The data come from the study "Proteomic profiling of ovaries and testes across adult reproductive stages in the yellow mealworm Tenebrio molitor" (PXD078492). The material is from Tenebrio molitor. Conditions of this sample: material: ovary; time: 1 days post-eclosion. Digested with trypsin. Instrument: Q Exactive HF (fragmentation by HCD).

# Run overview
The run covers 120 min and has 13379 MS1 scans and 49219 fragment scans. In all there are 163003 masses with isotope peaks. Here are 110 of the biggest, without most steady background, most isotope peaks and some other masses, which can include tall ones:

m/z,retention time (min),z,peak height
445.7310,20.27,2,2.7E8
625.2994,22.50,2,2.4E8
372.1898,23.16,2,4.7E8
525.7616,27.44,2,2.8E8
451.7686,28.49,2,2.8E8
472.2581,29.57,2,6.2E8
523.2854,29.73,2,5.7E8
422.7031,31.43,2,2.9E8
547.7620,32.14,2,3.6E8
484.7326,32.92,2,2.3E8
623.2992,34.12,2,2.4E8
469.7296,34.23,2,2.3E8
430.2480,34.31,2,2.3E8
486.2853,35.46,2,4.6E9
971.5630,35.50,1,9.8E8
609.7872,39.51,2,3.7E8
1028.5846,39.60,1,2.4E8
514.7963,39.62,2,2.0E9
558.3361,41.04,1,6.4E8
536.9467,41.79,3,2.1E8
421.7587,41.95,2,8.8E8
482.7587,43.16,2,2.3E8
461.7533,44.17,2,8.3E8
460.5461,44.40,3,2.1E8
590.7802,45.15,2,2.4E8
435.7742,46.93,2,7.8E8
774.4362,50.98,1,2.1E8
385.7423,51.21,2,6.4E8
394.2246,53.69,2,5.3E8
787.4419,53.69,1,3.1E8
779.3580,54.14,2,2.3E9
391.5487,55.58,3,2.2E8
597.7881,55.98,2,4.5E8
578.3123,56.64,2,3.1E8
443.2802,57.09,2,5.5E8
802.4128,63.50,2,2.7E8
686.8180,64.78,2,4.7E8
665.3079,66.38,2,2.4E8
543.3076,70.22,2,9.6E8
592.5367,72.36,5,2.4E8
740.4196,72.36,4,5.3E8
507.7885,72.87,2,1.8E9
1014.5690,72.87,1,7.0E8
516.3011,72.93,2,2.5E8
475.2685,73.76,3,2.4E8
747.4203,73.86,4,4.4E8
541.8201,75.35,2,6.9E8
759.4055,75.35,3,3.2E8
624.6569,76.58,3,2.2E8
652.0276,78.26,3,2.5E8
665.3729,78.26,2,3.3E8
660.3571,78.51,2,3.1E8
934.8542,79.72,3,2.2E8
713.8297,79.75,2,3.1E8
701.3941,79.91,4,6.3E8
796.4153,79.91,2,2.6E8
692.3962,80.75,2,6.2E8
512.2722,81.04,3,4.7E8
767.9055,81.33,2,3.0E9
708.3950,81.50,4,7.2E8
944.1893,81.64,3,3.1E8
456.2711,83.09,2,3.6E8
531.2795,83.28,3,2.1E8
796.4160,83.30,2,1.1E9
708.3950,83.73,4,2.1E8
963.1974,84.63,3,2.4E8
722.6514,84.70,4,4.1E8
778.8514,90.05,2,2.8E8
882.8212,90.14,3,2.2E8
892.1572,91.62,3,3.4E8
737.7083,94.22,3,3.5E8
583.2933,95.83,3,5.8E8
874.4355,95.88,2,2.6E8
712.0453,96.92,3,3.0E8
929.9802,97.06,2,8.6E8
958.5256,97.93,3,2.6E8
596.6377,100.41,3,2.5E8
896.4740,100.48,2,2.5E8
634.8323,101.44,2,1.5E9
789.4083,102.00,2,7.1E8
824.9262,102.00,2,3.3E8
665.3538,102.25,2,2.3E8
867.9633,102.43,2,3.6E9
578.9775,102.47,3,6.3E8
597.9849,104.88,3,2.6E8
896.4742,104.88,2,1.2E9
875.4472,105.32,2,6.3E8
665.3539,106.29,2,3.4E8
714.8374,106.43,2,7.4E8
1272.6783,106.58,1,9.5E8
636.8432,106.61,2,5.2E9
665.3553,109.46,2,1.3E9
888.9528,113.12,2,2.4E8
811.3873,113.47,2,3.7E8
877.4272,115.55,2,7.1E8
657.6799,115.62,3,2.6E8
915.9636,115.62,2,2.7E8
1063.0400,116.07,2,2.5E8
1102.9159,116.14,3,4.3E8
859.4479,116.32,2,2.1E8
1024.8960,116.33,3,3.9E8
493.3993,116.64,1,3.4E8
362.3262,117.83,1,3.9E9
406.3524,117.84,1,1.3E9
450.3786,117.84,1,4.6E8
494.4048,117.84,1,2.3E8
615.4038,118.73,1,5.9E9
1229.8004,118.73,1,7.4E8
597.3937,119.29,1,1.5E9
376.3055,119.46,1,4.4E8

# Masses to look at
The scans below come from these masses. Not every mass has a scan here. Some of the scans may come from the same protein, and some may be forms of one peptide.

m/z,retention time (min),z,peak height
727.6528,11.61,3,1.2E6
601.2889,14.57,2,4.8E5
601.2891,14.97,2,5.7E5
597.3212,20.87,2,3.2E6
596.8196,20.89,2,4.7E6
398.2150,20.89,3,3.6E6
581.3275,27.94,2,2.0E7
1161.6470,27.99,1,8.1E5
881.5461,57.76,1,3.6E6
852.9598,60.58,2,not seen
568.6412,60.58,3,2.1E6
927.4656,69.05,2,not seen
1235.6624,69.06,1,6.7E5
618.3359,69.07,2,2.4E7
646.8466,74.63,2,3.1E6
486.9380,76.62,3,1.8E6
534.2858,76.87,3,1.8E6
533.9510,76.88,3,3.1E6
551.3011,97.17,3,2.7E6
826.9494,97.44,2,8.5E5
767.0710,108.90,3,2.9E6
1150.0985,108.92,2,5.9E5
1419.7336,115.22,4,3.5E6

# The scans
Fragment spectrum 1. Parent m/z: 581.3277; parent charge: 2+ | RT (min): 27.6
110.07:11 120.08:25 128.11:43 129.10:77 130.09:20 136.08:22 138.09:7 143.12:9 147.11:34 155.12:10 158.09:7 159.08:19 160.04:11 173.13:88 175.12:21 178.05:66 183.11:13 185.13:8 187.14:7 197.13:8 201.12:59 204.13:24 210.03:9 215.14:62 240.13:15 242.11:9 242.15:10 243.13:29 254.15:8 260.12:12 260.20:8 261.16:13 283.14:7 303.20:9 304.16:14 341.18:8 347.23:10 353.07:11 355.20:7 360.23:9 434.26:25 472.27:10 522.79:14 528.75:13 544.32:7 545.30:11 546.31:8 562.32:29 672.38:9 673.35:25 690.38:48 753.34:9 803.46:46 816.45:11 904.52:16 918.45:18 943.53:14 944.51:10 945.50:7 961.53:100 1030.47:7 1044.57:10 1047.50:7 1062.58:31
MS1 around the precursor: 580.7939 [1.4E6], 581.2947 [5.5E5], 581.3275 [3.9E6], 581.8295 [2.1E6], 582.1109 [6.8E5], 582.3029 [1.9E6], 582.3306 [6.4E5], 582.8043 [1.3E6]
Explained peaks: y1 (147.11), y2 (260.20), y3 (347.23), y4 (434.26), y5 (562.32), y6 (690.38), y7 (803.46), y8 (904.52), y9 (961.53), y10 (1062.58), b2 (201.12), y1-18 (129.10), y1-17 (130.09), y5-17 (545.30), y6-17 (673.35), y9-18 (943.53), y9-17 (944.51), y9-18^2 (472.27), y10-18 (1044.57), y10-18^2 (522.79), b2-18 (183.11), b3-18 (240.13), b4-18 (341.18), a2 (173.13), internal TG (159.08), internal TL-28 (187.14), internal TL-18 (197.13), internal TL (215.14), internal TGT-18 (242.11), internal LQ (242.15), internal TGT (260.12)
Suggested sequence: VTGTLQQSSLK
ID confidence: 99%
Source protein: Heat shock 70 kDa protein cognate 5 (GEV33_010025, A0A8J6LB55)

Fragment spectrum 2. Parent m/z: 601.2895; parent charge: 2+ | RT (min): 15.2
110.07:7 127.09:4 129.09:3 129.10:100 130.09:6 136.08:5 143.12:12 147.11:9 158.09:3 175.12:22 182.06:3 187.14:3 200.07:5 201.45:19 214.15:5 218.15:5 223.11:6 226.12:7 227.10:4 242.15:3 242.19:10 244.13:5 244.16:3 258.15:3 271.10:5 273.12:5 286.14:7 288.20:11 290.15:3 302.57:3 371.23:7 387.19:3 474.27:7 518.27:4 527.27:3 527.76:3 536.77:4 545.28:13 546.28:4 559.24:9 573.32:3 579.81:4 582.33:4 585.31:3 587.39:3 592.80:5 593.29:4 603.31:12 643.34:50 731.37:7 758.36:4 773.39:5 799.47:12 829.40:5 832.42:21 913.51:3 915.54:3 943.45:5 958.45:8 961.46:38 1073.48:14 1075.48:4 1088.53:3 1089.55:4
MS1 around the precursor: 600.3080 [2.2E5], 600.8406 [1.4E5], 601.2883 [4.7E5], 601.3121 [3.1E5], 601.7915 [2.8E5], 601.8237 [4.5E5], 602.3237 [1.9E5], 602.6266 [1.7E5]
Explained peaks: y1 (175.12), y2 (288.20), y5 (643.34), y6 (758.36), y7 (829.40), y8 (958.45), y9 (1073.48), b2 (244.13), b5 (559.24), y1-17 (158.09), b2-18 (226.12), b2-17 (227.10)
Suggested sequence: KDEADPEEIR
ID confidence: 99%
Source protein: Heat shock 70 kDa protein cognate 5 (GEV33_010025, A0A8J6LB55)

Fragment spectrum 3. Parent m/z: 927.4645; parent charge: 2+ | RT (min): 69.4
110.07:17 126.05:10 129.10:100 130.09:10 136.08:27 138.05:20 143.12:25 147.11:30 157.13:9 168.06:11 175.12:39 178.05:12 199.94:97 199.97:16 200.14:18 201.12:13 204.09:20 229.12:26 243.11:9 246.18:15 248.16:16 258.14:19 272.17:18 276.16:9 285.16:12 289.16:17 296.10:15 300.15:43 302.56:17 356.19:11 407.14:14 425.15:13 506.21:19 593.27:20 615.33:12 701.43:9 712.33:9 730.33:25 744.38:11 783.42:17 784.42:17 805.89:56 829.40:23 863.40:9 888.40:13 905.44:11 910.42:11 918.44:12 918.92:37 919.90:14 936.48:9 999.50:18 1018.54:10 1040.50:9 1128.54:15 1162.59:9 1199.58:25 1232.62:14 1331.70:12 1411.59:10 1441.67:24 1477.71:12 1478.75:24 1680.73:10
Explained peaks: y1 (147.11), y2 (248.16), y5 (593.27), y6 (730.33), y7 (829.40), y9 (999.50), y10 (1128.54), y11 (1199.58), y13 (1441.67), b2 (229.12), b3 (300.15), b14 (1477.71), y1-18 (129.10), y1-17 (130.09), y6-18 (712.33), a2 (201.12), internal INQ (356.19), imm H (110.07)
Suggested sequence: VEAINQAEGIVHDTETK
ID confidence: 99%
Source protein: Heat shock 70 kDa protein cognate 5 (GEV33_010025, A0A8J6LB55)

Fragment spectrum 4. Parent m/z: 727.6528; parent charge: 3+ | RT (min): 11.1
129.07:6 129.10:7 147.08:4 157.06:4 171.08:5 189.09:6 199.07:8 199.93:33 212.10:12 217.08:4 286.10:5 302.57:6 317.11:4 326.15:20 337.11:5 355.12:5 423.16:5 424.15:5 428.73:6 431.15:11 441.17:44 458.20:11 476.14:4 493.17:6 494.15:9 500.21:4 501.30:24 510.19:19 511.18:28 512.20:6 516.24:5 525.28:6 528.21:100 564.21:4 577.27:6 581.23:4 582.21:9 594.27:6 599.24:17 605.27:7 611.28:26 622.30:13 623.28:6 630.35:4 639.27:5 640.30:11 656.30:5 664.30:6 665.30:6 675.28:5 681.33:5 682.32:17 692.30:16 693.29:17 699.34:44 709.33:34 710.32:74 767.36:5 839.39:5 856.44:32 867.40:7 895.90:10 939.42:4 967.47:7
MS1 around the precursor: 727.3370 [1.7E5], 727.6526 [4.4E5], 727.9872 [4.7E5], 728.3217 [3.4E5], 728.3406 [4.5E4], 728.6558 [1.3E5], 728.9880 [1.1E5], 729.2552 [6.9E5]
Explained peaks: y4 (501.30), y5 (630.35), y7 (856.44), y7^2 (428.73), y17^2 (867.40), y18^2 (895.90), y19^2 (939.42), b2 (217.08), y1-18 (129.10), y8-17 (967.47), b2-18 (199.07), b3-18 (286.10), a2 (189.09)
Suggested sequence: ESSSGGGSSSGTSEQPEEPKEK
ID confidence: 90%
Source protein: Heat shock 70 kDa protein cognate 5 (GEV33_010025, A0A8J6LB55)

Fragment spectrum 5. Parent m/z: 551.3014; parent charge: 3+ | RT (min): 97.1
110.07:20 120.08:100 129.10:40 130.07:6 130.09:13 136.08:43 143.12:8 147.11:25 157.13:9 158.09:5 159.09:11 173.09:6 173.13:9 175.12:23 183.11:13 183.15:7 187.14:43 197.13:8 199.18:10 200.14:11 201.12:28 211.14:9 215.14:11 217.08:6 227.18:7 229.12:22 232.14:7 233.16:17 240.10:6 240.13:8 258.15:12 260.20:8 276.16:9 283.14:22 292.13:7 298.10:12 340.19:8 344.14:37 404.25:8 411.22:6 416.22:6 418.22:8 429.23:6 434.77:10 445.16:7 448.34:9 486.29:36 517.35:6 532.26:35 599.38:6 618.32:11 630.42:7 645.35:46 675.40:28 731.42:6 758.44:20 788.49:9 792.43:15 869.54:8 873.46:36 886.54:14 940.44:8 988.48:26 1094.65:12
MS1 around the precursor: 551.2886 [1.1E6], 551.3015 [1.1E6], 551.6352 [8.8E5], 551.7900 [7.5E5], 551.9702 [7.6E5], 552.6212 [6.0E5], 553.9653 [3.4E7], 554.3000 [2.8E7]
Explained peaks: y1 (147.11), y2 (276.16), y4 (486.29), y5 (599.38), y10 (1094.65), b8 (940.44), y1-18 (129.10), y1-17 (130.09), y2-18 (258.15), a2 (233.16), internal PLE (340.19), internal FC[Carbamidomethyl]H (445.16), imm H (110.07), imm F (120.08)
Suggested sequence: IFC[Carbamidomethyl]HPDVALLPLEK
ID confidence: 90%
Source protein: Peptidase S1 domain-containing protein (GEV33_000277, A0A8J6HXE5)

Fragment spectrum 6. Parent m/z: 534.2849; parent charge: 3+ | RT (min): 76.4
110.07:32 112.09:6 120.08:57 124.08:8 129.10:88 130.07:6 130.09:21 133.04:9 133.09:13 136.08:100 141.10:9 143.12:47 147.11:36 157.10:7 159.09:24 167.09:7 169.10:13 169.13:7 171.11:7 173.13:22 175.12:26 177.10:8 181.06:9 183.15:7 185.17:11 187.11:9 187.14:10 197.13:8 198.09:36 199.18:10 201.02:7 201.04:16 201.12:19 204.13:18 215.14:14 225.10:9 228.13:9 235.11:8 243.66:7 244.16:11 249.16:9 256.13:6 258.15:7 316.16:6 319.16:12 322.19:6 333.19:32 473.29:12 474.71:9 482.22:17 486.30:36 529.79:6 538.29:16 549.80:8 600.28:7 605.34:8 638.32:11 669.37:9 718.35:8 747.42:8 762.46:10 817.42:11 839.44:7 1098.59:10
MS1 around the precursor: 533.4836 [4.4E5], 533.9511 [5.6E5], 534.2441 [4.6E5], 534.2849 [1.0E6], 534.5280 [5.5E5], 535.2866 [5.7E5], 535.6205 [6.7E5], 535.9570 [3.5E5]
Explained peaks: y1 (147.11), y6 (718.35), y7 (817.42), y10 (1098.59), y10^2 (549.80), b2 (201.12), y1-18 (129.10), y1-17 (130.09), a2 (173.13), internal SPA (256.13), imm H (110.07), imm F (120.08)
Suggested sequence: LSDVSPALVESHFAK via the M+1 peak
ID confidence: 75%
Source protein: 3-hydroxyisobutyryl-CoA hydrolase, mitochondrial (GEV33_007785, A0A8J6LAP1), if the peptide is right

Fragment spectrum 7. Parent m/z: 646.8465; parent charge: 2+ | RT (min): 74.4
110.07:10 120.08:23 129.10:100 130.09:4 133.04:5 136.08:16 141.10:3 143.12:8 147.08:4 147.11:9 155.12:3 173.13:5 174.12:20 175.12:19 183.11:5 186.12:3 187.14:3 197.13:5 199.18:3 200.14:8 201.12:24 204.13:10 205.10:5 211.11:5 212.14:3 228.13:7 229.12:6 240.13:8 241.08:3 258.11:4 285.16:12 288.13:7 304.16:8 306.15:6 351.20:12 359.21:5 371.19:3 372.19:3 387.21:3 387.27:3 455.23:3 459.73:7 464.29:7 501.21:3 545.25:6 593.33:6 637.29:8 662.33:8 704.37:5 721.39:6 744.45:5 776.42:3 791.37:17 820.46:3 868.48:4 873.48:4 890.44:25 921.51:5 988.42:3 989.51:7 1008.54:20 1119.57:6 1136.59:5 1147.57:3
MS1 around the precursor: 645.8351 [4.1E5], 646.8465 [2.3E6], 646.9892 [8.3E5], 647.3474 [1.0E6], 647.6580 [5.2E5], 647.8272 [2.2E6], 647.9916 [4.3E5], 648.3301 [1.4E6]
Explained peaks: y1 (147.11), y2 (204.13), y3 (351.20), y4 (464.29), y5 (593.33), y6 (721.39), y8 (921.51), y9 (1008.54), y10 (1136.59), b2 (285.16), b3 (372.19), y1-17 (130.09), y2-18 (186.12), y6-17 (704.37), y10-17 (1119.57), b4-18 (455.23), a1 (129.10), internal TV-28 (173.13), internal TV-18 (183.11), internal TV (201.12), internal FG (205.10), internal VQ (228.13), internal QE (258.11), internal QEI (371.19), imm F (120.08)
Suggested sequence: [Carbamidomethyl]-VQSTVQEIFGK
ID confidence: 90%
Source protein: Heat shock 70 kDa protein cognate 5 (GEV33_010025, A0A8J6LB55)

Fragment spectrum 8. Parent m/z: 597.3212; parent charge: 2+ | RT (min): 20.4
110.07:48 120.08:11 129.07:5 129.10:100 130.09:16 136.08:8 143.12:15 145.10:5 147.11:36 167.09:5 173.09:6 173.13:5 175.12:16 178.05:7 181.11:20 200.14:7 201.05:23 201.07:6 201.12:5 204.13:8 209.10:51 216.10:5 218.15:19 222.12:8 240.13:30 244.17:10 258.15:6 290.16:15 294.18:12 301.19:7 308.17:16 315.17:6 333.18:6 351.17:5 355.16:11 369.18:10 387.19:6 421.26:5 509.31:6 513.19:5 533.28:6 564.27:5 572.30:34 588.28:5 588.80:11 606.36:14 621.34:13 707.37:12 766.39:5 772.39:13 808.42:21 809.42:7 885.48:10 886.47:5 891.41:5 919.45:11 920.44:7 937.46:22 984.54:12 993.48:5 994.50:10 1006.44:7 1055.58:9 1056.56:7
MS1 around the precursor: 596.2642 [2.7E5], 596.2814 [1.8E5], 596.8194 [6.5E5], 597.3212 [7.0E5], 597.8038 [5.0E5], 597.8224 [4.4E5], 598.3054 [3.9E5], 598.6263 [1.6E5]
Explained peaks: y1 (147.11), y2 (218.15), y3 (333.18), y6 (572.30), y8 (772.39), y9 (885.48), y10 (984.54), y11 (1055.58), b2 (209.10), b3 (308.17), b4 (421.26), b6 (621.34), y1-18 (129.10), y1-17 (130.09), y2-18 (200.14), y2-17 (201.12), y3-18 (315.17), y4-17 (387.19), b3-18 (290.16), a2 (181.11), internal PAA (240.13), internal PAAD (355.16), internal AEPA (369.18), imm H (110.07)
Suggested sequence: HAVLAEPAADAK via the M+1 peak
ID confidence: 99%
Source protein: Uncharacterized protein (GEV33_005697, A0A8J6HM18)

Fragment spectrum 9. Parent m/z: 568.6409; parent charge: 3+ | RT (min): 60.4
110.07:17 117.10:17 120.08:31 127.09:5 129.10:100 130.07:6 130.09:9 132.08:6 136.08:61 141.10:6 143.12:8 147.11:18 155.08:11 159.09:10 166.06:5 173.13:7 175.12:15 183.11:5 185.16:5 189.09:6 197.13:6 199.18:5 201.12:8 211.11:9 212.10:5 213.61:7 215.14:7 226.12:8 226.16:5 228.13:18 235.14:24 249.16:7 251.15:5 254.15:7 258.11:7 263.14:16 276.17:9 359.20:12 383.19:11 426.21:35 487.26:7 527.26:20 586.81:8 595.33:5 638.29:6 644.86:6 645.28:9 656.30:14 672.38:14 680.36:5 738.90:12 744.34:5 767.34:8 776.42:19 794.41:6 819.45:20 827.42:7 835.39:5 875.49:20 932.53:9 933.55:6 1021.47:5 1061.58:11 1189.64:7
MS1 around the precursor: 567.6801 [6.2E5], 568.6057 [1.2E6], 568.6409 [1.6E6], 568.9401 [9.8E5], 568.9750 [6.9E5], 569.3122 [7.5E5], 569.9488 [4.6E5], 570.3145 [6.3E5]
Explained peaks: y1 (175.12), y3 (359.20), y4 (487.26), y6 (672.38), y7 (819.45), y8 (932.53), y9 (1061.58), y10 (1189.64), y10^2 (595.33), y11^2 (644.86), y13^2 (738.90), b2 (228.13), y10-17^2 (586.81), y14-17^2 (794.41), b2-17 (211.11), imm F (120.08)
Suggested sequence: VQSTVQEIFGKQPSR
ID confidence: 99%
Source protein: Heat shock 70 kDa protein cognate 5 (GEV33_010025, A0A8J6LB55)

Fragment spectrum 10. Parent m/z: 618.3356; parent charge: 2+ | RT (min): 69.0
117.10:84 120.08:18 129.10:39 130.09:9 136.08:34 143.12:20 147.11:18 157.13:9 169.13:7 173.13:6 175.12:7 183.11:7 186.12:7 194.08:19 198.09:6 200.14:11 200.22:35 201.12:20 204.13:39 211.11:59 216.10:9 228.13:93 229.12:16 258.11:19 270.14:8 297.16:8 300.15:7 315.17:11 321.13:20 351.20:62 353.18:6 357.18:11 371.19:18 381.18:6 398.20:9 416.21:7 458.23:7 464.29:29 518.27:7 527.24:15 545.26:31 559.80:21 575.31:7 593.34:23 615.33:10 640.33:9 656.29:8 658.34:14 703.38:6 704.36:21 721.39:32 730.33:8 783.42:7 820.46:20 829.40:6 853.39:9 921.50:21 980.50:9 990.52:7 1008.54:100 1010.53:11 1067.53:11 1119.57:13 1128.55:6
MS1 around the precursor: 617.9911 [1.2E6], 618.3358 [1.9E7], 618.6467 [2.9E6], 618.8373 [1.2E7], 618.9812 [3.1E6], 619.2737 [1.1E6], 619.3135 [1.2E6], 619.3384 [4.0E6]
Compared with scan 7, the neutral mass is about 57.02 Da lighter. Recurring here: scan 7's y1, y2, y3, y4, y6, y8 and y9. Moved by the same mass: scan 7's b2 to 228.13, b3 to 315.17.
Explained peaks: y1 (147.11), y2 (204.13), y3 (351.20), y4 (464.29), y6 (721.39), y7 (820.46), y8 (921.50), y9 (1008.54), b2 (228.13), b3 (315.17), b4 (416.21), y1-18 (129.10), y1-17 (130.09), y2-18 (186.12), y6-18 (703.38), y6-17 (704.36), y9-18 (990.52), y10-17 (1119.57), y10-18^2 (559.80), b2-17 (211.11), b3-18 (297.16), b4-18 (398.20), a2 (200.14), internal TV-28 (173.13), internal TV-18 (183.11), internal QS-18 (198.09), internal TV (201.12), internal QS (216.10), internal QE (258.11), internal QEI-18 (353.18), internal VQE (357.18), internal QEI (371.19), internal TVQE (458.23), imm F (120.08)
Suggested sequence: VQSTVQEIFGK
ID confidence: 99%
Source protein: Heat shock 70 kDa protein cognate 5 (GEV33_010025, A0A8J6LB55)

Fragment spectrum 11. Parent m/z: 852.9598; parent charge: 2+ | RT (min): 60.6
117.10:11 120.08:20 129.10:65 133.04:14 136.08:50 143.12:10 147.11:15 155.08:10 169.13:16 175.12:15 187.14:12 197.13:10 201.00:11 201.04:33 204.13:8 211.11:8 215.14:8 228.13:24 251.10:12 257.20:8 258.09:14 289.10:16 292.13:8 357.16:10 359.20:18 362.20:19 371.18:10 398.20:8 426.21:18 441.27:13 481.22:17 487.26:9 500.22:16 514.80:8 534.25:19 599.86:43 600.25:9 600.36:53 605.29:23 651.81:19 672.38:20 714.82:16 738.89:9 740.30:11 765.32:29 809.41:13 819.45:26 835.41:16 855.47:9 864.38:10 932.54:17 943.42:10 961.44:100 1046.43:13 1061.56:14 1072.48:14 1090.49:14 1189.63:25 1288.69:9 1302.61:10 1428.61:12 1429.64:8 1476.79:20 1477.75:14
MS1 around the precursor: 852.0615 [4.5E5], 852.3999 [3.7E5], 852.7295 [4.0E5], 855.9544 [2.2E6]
Explained peaks: y1 (175.12), y3 (359.20), y4 (487.26), y6 (672.38), y7 (819.45), y8 (932.54), y9 (1061.56), y10 (1189.63), y11 (1288.69), y13 (1476.79), y13^2 (738.89), b2 (228.13), b2-17 (211.11), b4-18 (398.20), imm F (120.08)
Suggested sequence: VQSTVQEIFGKQPSR via the M+1 peak
ID confidence: 99%
Source protein: Heat shock 70 kDa protein cognate 5 (GEV33_010025, A0A8J6LB55)

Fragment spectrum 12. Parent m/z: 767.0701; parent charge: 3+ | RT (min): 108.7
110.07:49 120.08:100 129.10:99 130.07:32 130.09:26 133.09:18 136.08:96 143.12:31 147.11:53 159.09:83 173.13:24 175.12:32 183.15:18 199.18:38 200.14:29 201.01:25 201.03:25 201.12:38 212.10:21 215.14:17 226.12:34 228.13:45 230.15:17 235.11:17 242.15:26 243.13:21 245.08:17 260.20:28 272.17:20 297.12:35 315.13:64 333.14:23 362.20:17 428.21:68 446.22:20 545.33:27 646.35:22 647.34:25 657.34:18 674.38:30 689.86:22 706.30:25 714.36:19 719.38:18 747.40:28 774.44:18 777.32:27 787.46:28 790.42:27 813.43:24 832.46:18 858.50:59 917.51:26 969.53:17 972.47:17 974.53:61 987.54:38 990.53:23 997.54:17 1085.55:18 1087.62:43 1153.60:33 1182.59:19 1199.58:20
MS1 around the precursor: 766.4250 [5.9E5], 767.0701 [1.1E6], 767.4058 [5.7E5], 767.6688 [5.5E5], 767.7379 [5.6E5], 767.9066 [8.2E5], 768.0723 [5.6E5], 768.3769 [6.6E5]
Explained peaks: y1 (147.11), y2 (260.20), y5 (545.33), y6 (674.38), y7 (787.46), y8 (858.50), y9 (987.54), b3 (242.15), b7 (714.36), b8 (813.43), b11 (1085.55), b12 (1199.58), y1-18 (129.10), y1-17 (130.09), y6-17 (657.34), y9-18 (969.53), internal ANLE (428.21), imm H (110.07), imm Y (136.08)
Suggested sequence: AGIATHYVNSANLEALEGDLLK
ID confidence: 99%
Source protein: 3-hydroxyisobutyryl-CoA hydrolase, mitochondrial (GEV33_007785, A0A8J6LAP1)

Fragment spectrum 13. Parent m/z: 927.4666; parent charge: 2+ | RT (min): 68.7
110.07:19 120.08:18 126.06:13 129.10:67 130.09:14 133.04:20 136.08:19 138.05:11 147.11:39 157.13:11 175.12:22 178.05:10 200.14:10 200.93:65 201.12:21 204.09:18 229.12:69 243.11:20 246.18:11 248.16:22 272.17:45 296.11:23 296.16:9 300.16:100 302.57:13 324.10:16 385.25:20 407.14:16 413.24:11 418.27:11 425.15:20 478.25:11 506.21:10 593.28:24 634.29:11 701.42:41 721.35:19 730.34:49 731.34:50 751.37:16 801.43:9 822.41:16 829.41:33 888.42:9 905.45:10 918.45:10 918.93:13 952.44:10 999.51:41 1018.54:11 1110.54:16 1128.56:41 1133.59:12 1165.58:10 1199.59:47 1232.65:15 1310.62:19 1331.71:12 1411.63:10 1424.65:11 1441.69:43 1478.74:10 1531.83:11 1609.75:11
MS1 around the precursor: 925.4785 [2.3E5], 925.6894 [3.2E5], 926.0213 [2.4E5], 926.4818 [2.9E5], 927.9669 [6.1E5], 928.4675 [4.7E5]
The same precursor as scan 3. The peaks in common include that scan's y2, y5, y6, y7, y9, y10, y11 and y13.
Explained peaks: y1 (147.11), y2 (248.16), y4 (478.25), y5 (593.28), y6 (730.34), y7 (829.41), y9 (999.51), y10 (1128.56), y11 (1199.59), y13 (1441.69), y13^2 (721.35), b2 (229.12), b3 (300.16), b4 (413.24), y1-18 (129.10), y1-17 (130.09), y10-18 (1110.54), y12-17 (1310.62), y13-17 (1424.65), a2 (201.12), a4 (385.25), internal NQ (243.11), imm H (110.07)
Suggested sequence: VEAINQAEGIVHDTETK
ID confidence: 99%
Source protein: Heat shock 70 kDa protein cognate 5 (GEV33_010025, A0A8J6LB55)

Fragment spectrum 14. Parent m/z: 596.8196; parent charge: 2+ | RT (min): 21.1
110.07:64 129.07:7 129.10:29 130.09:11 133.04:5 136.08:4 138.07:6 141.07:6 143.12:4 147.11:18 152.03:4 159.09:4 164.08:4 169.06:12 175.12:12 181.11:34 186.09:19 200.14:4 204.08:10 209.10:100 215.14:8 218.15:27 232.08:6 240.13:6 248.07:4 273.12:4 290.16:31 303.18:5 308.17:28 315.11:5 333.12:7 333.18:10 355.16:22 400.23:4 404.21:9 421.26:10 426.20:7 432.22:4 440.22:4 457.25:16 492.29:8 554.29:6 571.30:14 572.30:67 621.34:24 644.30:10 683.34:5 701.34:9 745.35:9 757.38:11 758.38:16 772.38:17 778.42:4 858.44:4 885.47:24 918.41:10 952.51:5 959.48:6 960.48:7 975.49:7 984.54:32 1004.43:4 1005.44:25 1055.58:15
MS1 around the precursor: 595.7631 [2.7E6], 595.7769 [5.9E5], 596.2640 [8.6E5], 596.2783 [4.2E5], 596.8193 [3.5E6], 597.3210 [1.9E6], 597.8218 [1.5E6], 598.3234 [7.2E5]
Explained peaks: y1 (147.11), y2 (218.15), y3 (333.18), y4 (404.21), y6 (572.30), y7 (701.34), y8 (772.38), y9 (885.47), y10 (984.54), y11 (1055.58), b2 (209.10), b3 (308.17), b4 (421.26), b5 (492.29), b6 (621.34), b10 (975.49), y1-18 (129.10), y1-17 (130.09), y2-18 (200.14), y6-18 (554.29), y7-18 (683.34), b3-18 (290.16), a2 (181.11), internal PAA (240.13), internal PAAD (355.16), internal PAADA (426.20), imm H (110.07)
Suggested sequence: HAVLAEPAADAK
ID confidence: 99%
Source protein: Uncharacterized protein (GEV33_005697, A0A8J6HM18)

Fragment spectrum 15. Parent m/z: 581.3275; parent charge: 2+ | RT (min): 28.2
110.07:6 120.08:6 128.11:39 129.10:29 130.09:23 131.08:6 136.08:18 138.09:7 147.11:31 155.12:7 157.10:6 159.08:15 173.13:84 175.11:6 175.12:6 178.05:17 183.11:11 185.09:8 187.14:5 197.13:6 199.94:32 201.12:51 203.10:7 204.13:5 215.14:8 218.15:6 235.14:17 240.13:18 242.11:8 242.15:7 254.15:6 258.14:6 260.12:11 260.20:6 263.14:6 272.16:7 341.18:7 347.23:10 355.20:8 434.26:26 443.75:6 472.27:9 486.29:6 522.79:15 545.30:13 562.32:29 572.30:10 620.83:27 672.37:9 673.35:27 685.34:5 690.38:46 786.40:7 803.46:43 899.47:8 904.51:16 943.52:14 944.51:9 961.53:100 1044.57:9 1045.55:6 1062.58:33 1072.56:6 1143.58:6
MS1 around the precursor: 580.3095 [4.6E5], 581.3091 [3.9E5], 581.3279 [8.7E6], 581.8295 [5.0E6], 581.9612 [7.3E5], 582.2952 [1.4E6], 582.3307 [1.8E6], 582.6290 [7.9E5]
The same precursor as scan 1. The peaks in common include scan 1's y3, y4, y5, y6, y7, y8, y9 and y10.
Explained peaks: y1 (147.11), y2 (260.20), y3 (347.23), y4 (434.26), y5 (562.32), y6 (690.38), y7 (803.46), y8 (904.51), y9 (961.53), y10 (1062.58), b2 (201.12), b3 (258.14), y1-18 (129.10), y1-17 (130.09), y5-17 (545.30), y6-18 (672.37), y6-17 (673.35), y8-18^2 (443.75), y9-18 (943.52), y9-17 (944.51), y9-18^2 (472.27), y10-18 (1044.57), y10-17 (1045.55), y10-18^2 (522.79), b2-18 (183.11), b3-18 (240.13), b4-18 (341.18), a2 (173.13), internal TG-28 (131.08), internal TG (159.08), internal TL-28 (187.14), internal TL-18 (197.13), internal TL (215.14), internal TGT-18 (242.11), internal LQ (242.15), internal GTL-18 (254.15), internal TGT (260.12), internal GTL (272.16)
Suggested sequence: VTGTLQQSSLK
ID confidence: 99%
Source protein: Heat shock 70 kDa protein cognate 5 (GEV33_010025, A0A8J6LB55)

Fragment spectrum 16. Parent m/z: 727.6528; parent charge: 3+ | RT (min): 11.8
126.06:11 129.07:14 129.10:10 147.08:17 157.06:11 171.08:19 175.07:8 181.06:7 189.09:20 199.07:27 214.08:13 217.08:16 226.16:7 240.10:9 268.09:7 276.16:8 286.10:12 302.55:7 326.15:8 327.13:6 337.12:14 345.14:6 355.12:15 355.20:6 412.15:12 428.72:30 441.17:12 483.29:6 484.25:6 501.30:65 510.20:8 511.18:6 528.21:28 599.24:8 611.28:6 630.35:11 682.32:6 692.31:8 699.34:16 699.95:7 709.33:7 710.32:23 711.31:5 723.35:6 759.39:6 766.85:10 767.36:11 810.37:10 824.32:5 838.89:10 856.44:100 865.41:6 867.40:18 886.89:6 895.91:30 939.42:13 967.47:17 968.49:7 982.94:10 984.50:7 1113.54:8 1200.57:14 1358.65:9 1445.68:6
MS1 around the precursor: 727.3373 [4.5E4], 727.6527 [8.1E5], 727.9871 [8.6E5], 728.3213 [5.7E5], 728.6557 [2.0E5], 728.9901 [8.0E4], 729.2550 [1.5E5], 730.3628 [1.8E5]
The same precursor as scan 4. Shared peaks include scan 4's b2, y4, y5, y7, y7^2, y17^2, y18^2 and y19^2.
Explained peaks: y2 (276.16), y4 (501.30), y5 (630.35), y6 (759.39), y7 (856.44), y7^2 (428.72), y8 (984.50), y9 (1113.54), y10 (1200.57), y12 (1358.65), y13 (1445.68), y13^2 (723.35), y14^2 (766.85), y15^2 (810.37), y16^2 (838.89), y17^2 (867.40), y18^2 (895.91), y19^2 (939.42), y20^2 (982.94), b2 (217.08), y1-18 (129.10), y4-18 (483.29), y8-17 (967.47), y8-17^2 (484.25), y18-18^2 (886.89), b2-18 (199.07), b3-18 (286.10), a2 (189.09), internal SS-28 (147.08), internal SS-18 (157.06), internal SS (175.07), internal PK (226.16), internal SEQ-18 (327.13), internal SEQ (345.14), internal EPK (355.20), y14^2 isotope (767.36)
Suggested sequence: ESSSGGGSSSGTSEQPEEPKEK
ID confidence: 99%
Source protein: Heat shock 70 kDa protein cognate 5 (GEV33_010025, A0A8J6LB55)

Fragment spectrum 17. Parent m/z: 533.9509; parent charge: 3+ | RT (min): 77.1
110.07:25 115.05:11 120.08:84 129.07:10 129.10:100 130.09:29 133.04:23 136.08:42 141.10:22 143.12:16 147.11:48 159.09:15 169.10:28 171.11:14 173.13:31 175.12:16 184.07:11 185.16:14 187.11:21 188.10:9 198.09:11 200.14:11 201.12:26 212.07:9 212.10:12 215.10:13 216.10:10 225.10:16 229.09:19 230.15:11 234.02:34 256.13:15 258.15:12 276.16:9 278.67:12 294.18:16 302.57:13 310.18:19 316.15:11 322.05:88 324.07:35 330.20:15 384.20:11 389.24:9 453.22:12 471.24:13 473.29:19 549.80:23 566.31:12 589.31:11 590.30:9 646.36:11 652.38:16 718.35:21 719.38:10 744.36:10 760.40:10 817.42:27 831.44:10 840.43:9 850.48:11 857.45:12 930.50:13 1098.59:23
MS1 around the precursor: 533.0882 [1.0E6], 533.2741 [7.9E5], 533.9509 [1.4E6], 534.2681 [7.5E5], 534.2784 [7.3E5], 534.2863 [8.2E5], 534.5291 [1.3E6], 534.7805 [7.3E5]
Explained peaks: y1 (147.11), y5 (589.31), y6 (718.35), y7 (817.42), y8 (930.50), y10^2 (549.80), b2 (201.12), b3 (316.15), y1-18 (129.10), y1-17 (130.09), y2-18 (200.14), a2 (173.13), internal SPA (256.13), imm H (110.07), imm F (120.08)
Suggested sequence: LSDVSPALVESHFAK
ID confidence: 99%
Source protein: 3-hydroxyisobutyryl-CoA hydrolase, mitochondrial (GEV33_007785, A0A8J6LAP1)

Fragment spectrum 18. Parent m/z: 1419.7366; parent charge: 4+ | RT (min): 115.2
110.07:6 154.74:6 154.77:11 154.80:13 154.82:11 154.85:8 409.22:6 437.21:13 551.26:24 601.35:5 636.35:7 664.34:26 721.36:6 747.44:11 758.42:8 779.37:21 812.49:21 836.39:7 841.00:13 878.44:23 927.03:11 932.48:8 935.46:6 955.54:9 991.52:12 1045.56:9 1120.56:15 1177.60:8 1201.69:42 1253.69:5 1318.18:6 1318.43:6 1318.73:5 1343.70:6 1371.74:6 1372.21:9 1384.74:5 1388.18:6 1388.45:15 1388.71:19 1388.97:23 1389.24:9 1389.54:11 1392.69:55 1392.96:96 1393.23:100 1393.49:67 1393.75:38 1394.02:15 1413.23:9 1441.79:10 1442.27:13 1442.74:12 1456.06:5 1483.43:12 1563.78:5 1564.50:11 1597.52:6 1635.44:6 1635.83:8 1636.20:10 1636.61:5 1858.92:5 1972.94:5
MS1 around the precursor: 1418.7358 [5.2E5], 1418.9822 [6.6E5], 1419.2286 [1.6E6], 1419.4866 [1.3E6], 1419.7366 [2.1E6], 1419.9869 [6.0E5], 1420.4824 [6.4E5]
Explained peaks: none
Suggested sequence: unassigned

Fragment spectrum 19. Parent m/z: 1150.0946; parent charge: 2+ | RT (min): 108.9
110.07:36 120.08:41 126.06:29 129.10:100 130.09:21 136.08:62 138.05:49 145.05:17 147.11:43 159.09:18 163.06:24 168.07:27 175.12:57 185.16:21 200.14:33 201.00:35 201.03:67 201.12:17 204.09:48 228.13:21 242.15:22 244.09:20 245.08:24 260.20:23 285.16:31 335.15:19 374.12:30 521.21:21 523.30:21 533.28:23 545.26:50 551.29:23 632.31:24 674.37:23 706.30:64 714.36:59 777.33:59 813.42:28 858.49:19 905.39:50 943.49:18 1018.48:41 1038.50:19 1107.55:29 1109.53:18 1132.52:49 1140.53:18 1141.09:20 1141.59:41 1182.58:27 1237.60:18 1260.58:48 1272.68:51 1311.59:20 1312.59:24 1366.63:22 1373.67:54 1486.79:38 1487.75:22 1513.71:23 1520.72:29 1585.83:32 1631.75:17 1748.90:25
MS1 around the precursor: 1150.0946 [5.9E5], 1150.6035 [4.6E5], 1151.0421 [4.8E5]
Same neutral mass as scan 12, at another charge and at about the same time. Shared peaks include that scan's b3, b7, b8, y1, y2, y6 and y8.
Explained peaks: y1 (147.11), y2 (260.20), y6 (674.37), y8 (858.49), y14 (1486.79), y15 (1585.83), y16 (1748.90), y17^2 (943.49), b3 (242.15), b6 (551.29), b7 (714.36), b8 (813.42), y1-18 (129.10), y1-17 (130.09), b6-18 (533.28), a6 (523.30), precursor-18^2 (1141.09), precursor-17^2 (1141.59), imm H (110.07), imm Y (136.08)
Suggested sequence: AGIATHYVNSANLEALEGDLLK
ID confidence: 90%
Source protein: 3-hydroxyisobutyryl-CoA hydrolase, mitochondrial (GEV33_007785, A0A8J6LAP1)

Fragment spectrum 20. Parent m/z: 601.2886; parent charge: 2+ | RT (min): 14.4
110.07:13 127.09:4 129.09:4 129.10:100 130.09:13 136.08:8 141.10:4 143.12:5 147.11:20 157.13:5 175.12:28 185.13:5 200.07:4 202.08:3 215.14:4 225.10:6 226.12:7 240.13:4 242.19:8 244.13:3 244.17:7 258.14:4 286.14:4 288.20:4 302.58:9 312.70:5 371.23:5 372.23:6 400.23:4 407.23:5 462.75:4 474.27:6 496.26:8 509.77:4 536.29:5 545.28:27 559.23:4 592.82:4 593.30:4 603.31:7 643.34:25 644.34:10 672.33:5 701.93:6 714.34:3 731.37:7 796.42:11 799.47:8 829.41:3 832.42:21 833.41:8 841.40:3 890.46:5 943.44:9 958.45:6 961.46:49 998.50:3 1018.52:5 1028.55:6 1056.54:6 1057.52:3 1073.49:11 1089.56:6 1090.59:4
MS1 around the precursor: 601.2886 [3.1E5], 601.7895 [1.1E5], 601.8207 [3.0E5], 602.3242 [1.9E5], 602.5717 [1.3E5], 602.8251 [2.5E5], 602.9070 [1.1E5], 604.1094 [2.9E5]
Same precursor as scan 2. Recurring here: scan 2's b2, b5, y1, y2, y5, y7, y8 and y9.
Explained peaks: y1 (175.12), y2 (288.20), y5 (643.34), y7 (829.41), y8 (958.45), y9 (1073.49), b2 (244.13), b5 (559.23), b2-18 (226.12)
Suggested sequence: KDEADPEEIR
ID confidence: 99%
Source protein: Heat shock 70 kDa protein cognate 5 (GEV33_010025, A0A8J6LB55)

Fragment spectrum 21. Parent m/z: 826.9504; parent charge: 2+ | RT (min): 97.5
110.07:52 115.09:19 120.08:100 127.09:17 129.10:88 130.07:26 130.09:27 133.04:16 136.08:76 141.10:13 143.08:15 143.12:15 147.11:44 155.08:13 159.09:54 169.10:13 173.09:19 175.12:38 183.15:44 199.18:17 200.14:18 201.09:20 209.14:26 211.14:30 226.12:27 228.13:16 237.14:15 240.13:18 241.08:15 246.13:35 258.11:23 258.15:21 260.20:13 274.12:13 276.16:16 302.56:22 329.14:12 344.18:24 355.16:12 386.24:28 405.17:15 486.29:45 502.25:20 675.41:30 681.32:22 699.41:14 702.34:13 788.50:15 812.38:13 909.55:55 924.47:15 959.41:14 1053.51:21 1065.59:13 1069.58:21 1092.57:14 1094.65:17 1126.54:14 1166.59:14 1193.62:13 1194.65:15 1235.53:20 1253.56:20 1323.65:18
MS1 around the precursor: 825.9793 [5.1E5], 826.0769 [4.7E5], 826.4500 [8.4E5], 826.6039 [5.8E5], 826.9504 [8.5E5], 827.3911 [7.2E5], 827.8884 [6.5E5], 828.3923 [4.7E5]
Explained peaks: y1 (147.11), y2 (276.16), y4 (486.29), y10 (1094.65), b9 (1053.51), b10 (1166.59), y1-18 (129.10), y1-17 (130.09), y2-18 (258.15), imm H (110.07), imm F (120.08), imm C(cam) (133.04)
Suggested sequence: IFC[Carbamidomethyl]HPDVALLPLEK via the M+1 peak
ID confidence: 65%
Source protein: Peptidase S1 domain-containing protein (GEV33_000277, A0A8J6HXE5), if the peptide is right

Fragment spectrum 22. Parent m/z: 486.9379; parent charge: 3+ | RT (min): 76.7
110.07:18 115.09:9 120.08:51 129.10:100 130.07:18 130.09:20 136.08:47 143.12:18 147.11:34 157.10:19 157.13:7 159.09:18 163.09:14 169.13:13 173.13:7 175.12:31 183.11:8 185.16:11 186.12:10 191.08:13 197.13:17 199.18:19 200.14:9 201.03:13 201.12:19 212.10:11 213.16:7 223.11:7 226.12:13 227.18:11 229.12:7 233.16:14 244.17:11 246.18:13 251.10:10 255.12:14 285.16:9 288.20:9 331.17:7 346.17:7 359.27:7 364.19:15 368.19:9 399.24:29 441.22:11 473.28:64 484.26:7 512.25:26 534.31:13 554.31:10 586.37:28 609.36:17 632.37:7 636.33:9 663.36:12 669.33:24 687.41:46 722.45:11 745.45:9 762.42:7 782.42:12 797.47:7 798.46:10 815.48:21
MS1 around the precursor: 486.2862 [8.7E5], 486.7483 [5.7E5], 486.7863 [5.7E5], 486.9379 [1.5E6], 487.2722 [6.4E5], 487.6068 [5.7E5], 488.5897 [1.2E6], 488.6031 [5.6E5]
Explained peaks: y1 (147.11), y2 (246.18), y3 (359.27), y5 (609.36), y6 (722.45), b2 (186.12), b4 (512.25), y1-18 (129.10), y1-17 (130.09), b3-18 (331.17), a4 (484.26), imm Y (136.08)
Suggested sequence: GKYYPQLSYLVK
ID confidence: 99%
Source protein: Uncharacterized protein (GEV33_011827, A0A8J6L7Q8)
Another precursor seems to contribute: GVQTIGQLR/2 at m/z 486.29, with b2 (157.10), y1 (175.12), b3 (285.16), y2 (288.20), y4 (473.28), y5 (586.37), y6 (687.41), y7 (815.48)

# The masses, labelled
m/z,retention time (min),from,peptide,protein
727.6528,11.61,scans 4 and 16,ESSSGGGSSSGTSEQPEEPKEK,Heat shock 70 kDa protein cognate 5 (A0A8J6LB55)
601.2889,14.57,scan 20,KDEADPEEIR,Heat shock 70 kDa protein cognate 5 (A0A8J6LB55)
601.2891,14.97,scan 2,KDEADPEEIR,Heat shock 70 kDa protein cognate 5 (A0A8J6LB55)
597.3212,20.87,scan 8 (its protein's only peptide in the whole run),HAVLAEPAADAK via the M+1 peak,Uncharacterized protein (A0A8J6HM18) (rests on one peptide)
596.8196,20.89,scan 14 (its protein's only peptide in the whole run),HAVLAEPAADAK,Uncharacterized protein (A0A8J6HM18) (rests on one peptide)
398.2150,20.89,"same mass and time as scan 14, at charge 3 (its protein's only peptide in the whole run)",HAVLAEPAADAK,Uncharacterized protein (A0A8J6HM18) (rests on one peptide)
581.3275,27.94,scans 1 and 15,VTGTLQQSSLK,Heat shock 70 kDa protein cognate 5 (A0A8J6LB55)
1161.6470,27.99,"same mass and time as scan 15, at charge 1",VTGTLQQSSLK,Heat shock 70 kDa protein cognate 5 (A0A8J6LB55)
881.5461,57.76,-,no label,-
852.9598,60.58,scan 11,VQSTVQEIFGKQPSR via the M+1 peak,Heat shock 70 kDa protein cognate 5 (A0A8J6LB55)
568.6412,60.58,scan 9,VQSTVQEIFGKQPSR,Heat shock 70 kDa protein cognate 5 (A0A8J6LB55)
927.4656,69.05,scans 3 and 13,VEAINQAEGIVHDTETK,Heat shock 70 kDa protein cognate 5 (A0A8J6LB55)
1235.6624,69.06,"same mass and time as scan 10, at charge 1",VQSTVQEIFGK,Heat shock 70 kDa protein cognate 5 (A0A8J6LB55)
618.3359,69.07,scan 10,VQSTVQEIFGK,Heat shock 70 kDa protein cognate 5 (A0A8J6LB55)
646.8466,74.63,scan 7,[Carbamidomethyl]-VQSTVQEIFGK,Heat shock 70 kDa protein cognate 5 (A0A8J6LB55)
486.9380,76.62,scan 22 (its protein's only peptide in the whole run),GKYYPQLSYLVK,Uncharacterized protein (A0A8J6L7Q8) (rests on one peptide)
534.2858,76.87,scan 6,LSDVSPALVESHFAK via the M+1 peak (uncertain),"3-hydroxyisobutyryl-CoA hydrolase, mitochondrial (A0A8J6LAP1), if the peptide is right"
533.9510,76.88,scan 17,LSDVSPALVESHFAK,"3-hydroxyisobutyryl-CoA hydrolase, mitochondrial (A0A8J6LAP1)"
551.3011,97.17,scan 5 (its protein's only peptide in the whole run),IFC[Carbamidomethyl]HPDVALLPLEK,Peptidase S1 domain-containing protein (A0A8J6HXE5) (rests on one peptide)
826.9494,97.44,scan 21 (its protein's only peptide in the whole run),IFC[Carbamidomethyl]HPDVALLPLEK via the M+1 peak (uncertain),"Peptidase S1 domain-containing protein (A0A8J6HXE5), if the peptide is right (rests on one peptide)"
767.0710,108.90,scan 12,AGIATHYVNSANLEALEGDLLK,"3-hydroxyisobutyryl-CoA hydrolase, mitochondrial (A0A8J6LAP1)"
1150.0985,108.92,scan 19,AGIATHYVNSANLEALEGDLLK,"3-hydroxyisobutyryl-CoA hydrolase, mitochondrial (A0A8J6LAP1)"
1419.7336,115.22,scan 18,no label,-

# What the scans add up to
- Scans 1, 2, 3, 4, 7, 9, 10, 11, 13, 15, 16 and 20: 6 peptides of Heat shock 70 kDa protein cognate 5 (GEV33_010025, A0A8J6LB55). These scans cover residues 401-415, 585-601, 631-640, 642-652 and 666-687 of its 692 residues.
- Scans 12, 17 and 19: 2 peptides of 3-hydroxyisobutyryl-CoA hydrolase, mitochondrial (GEV33_007785, A0A8J6LAP1). These scans cover residues 207-228 and 355-369 of its 380 residues. Scan 6 may belong here too.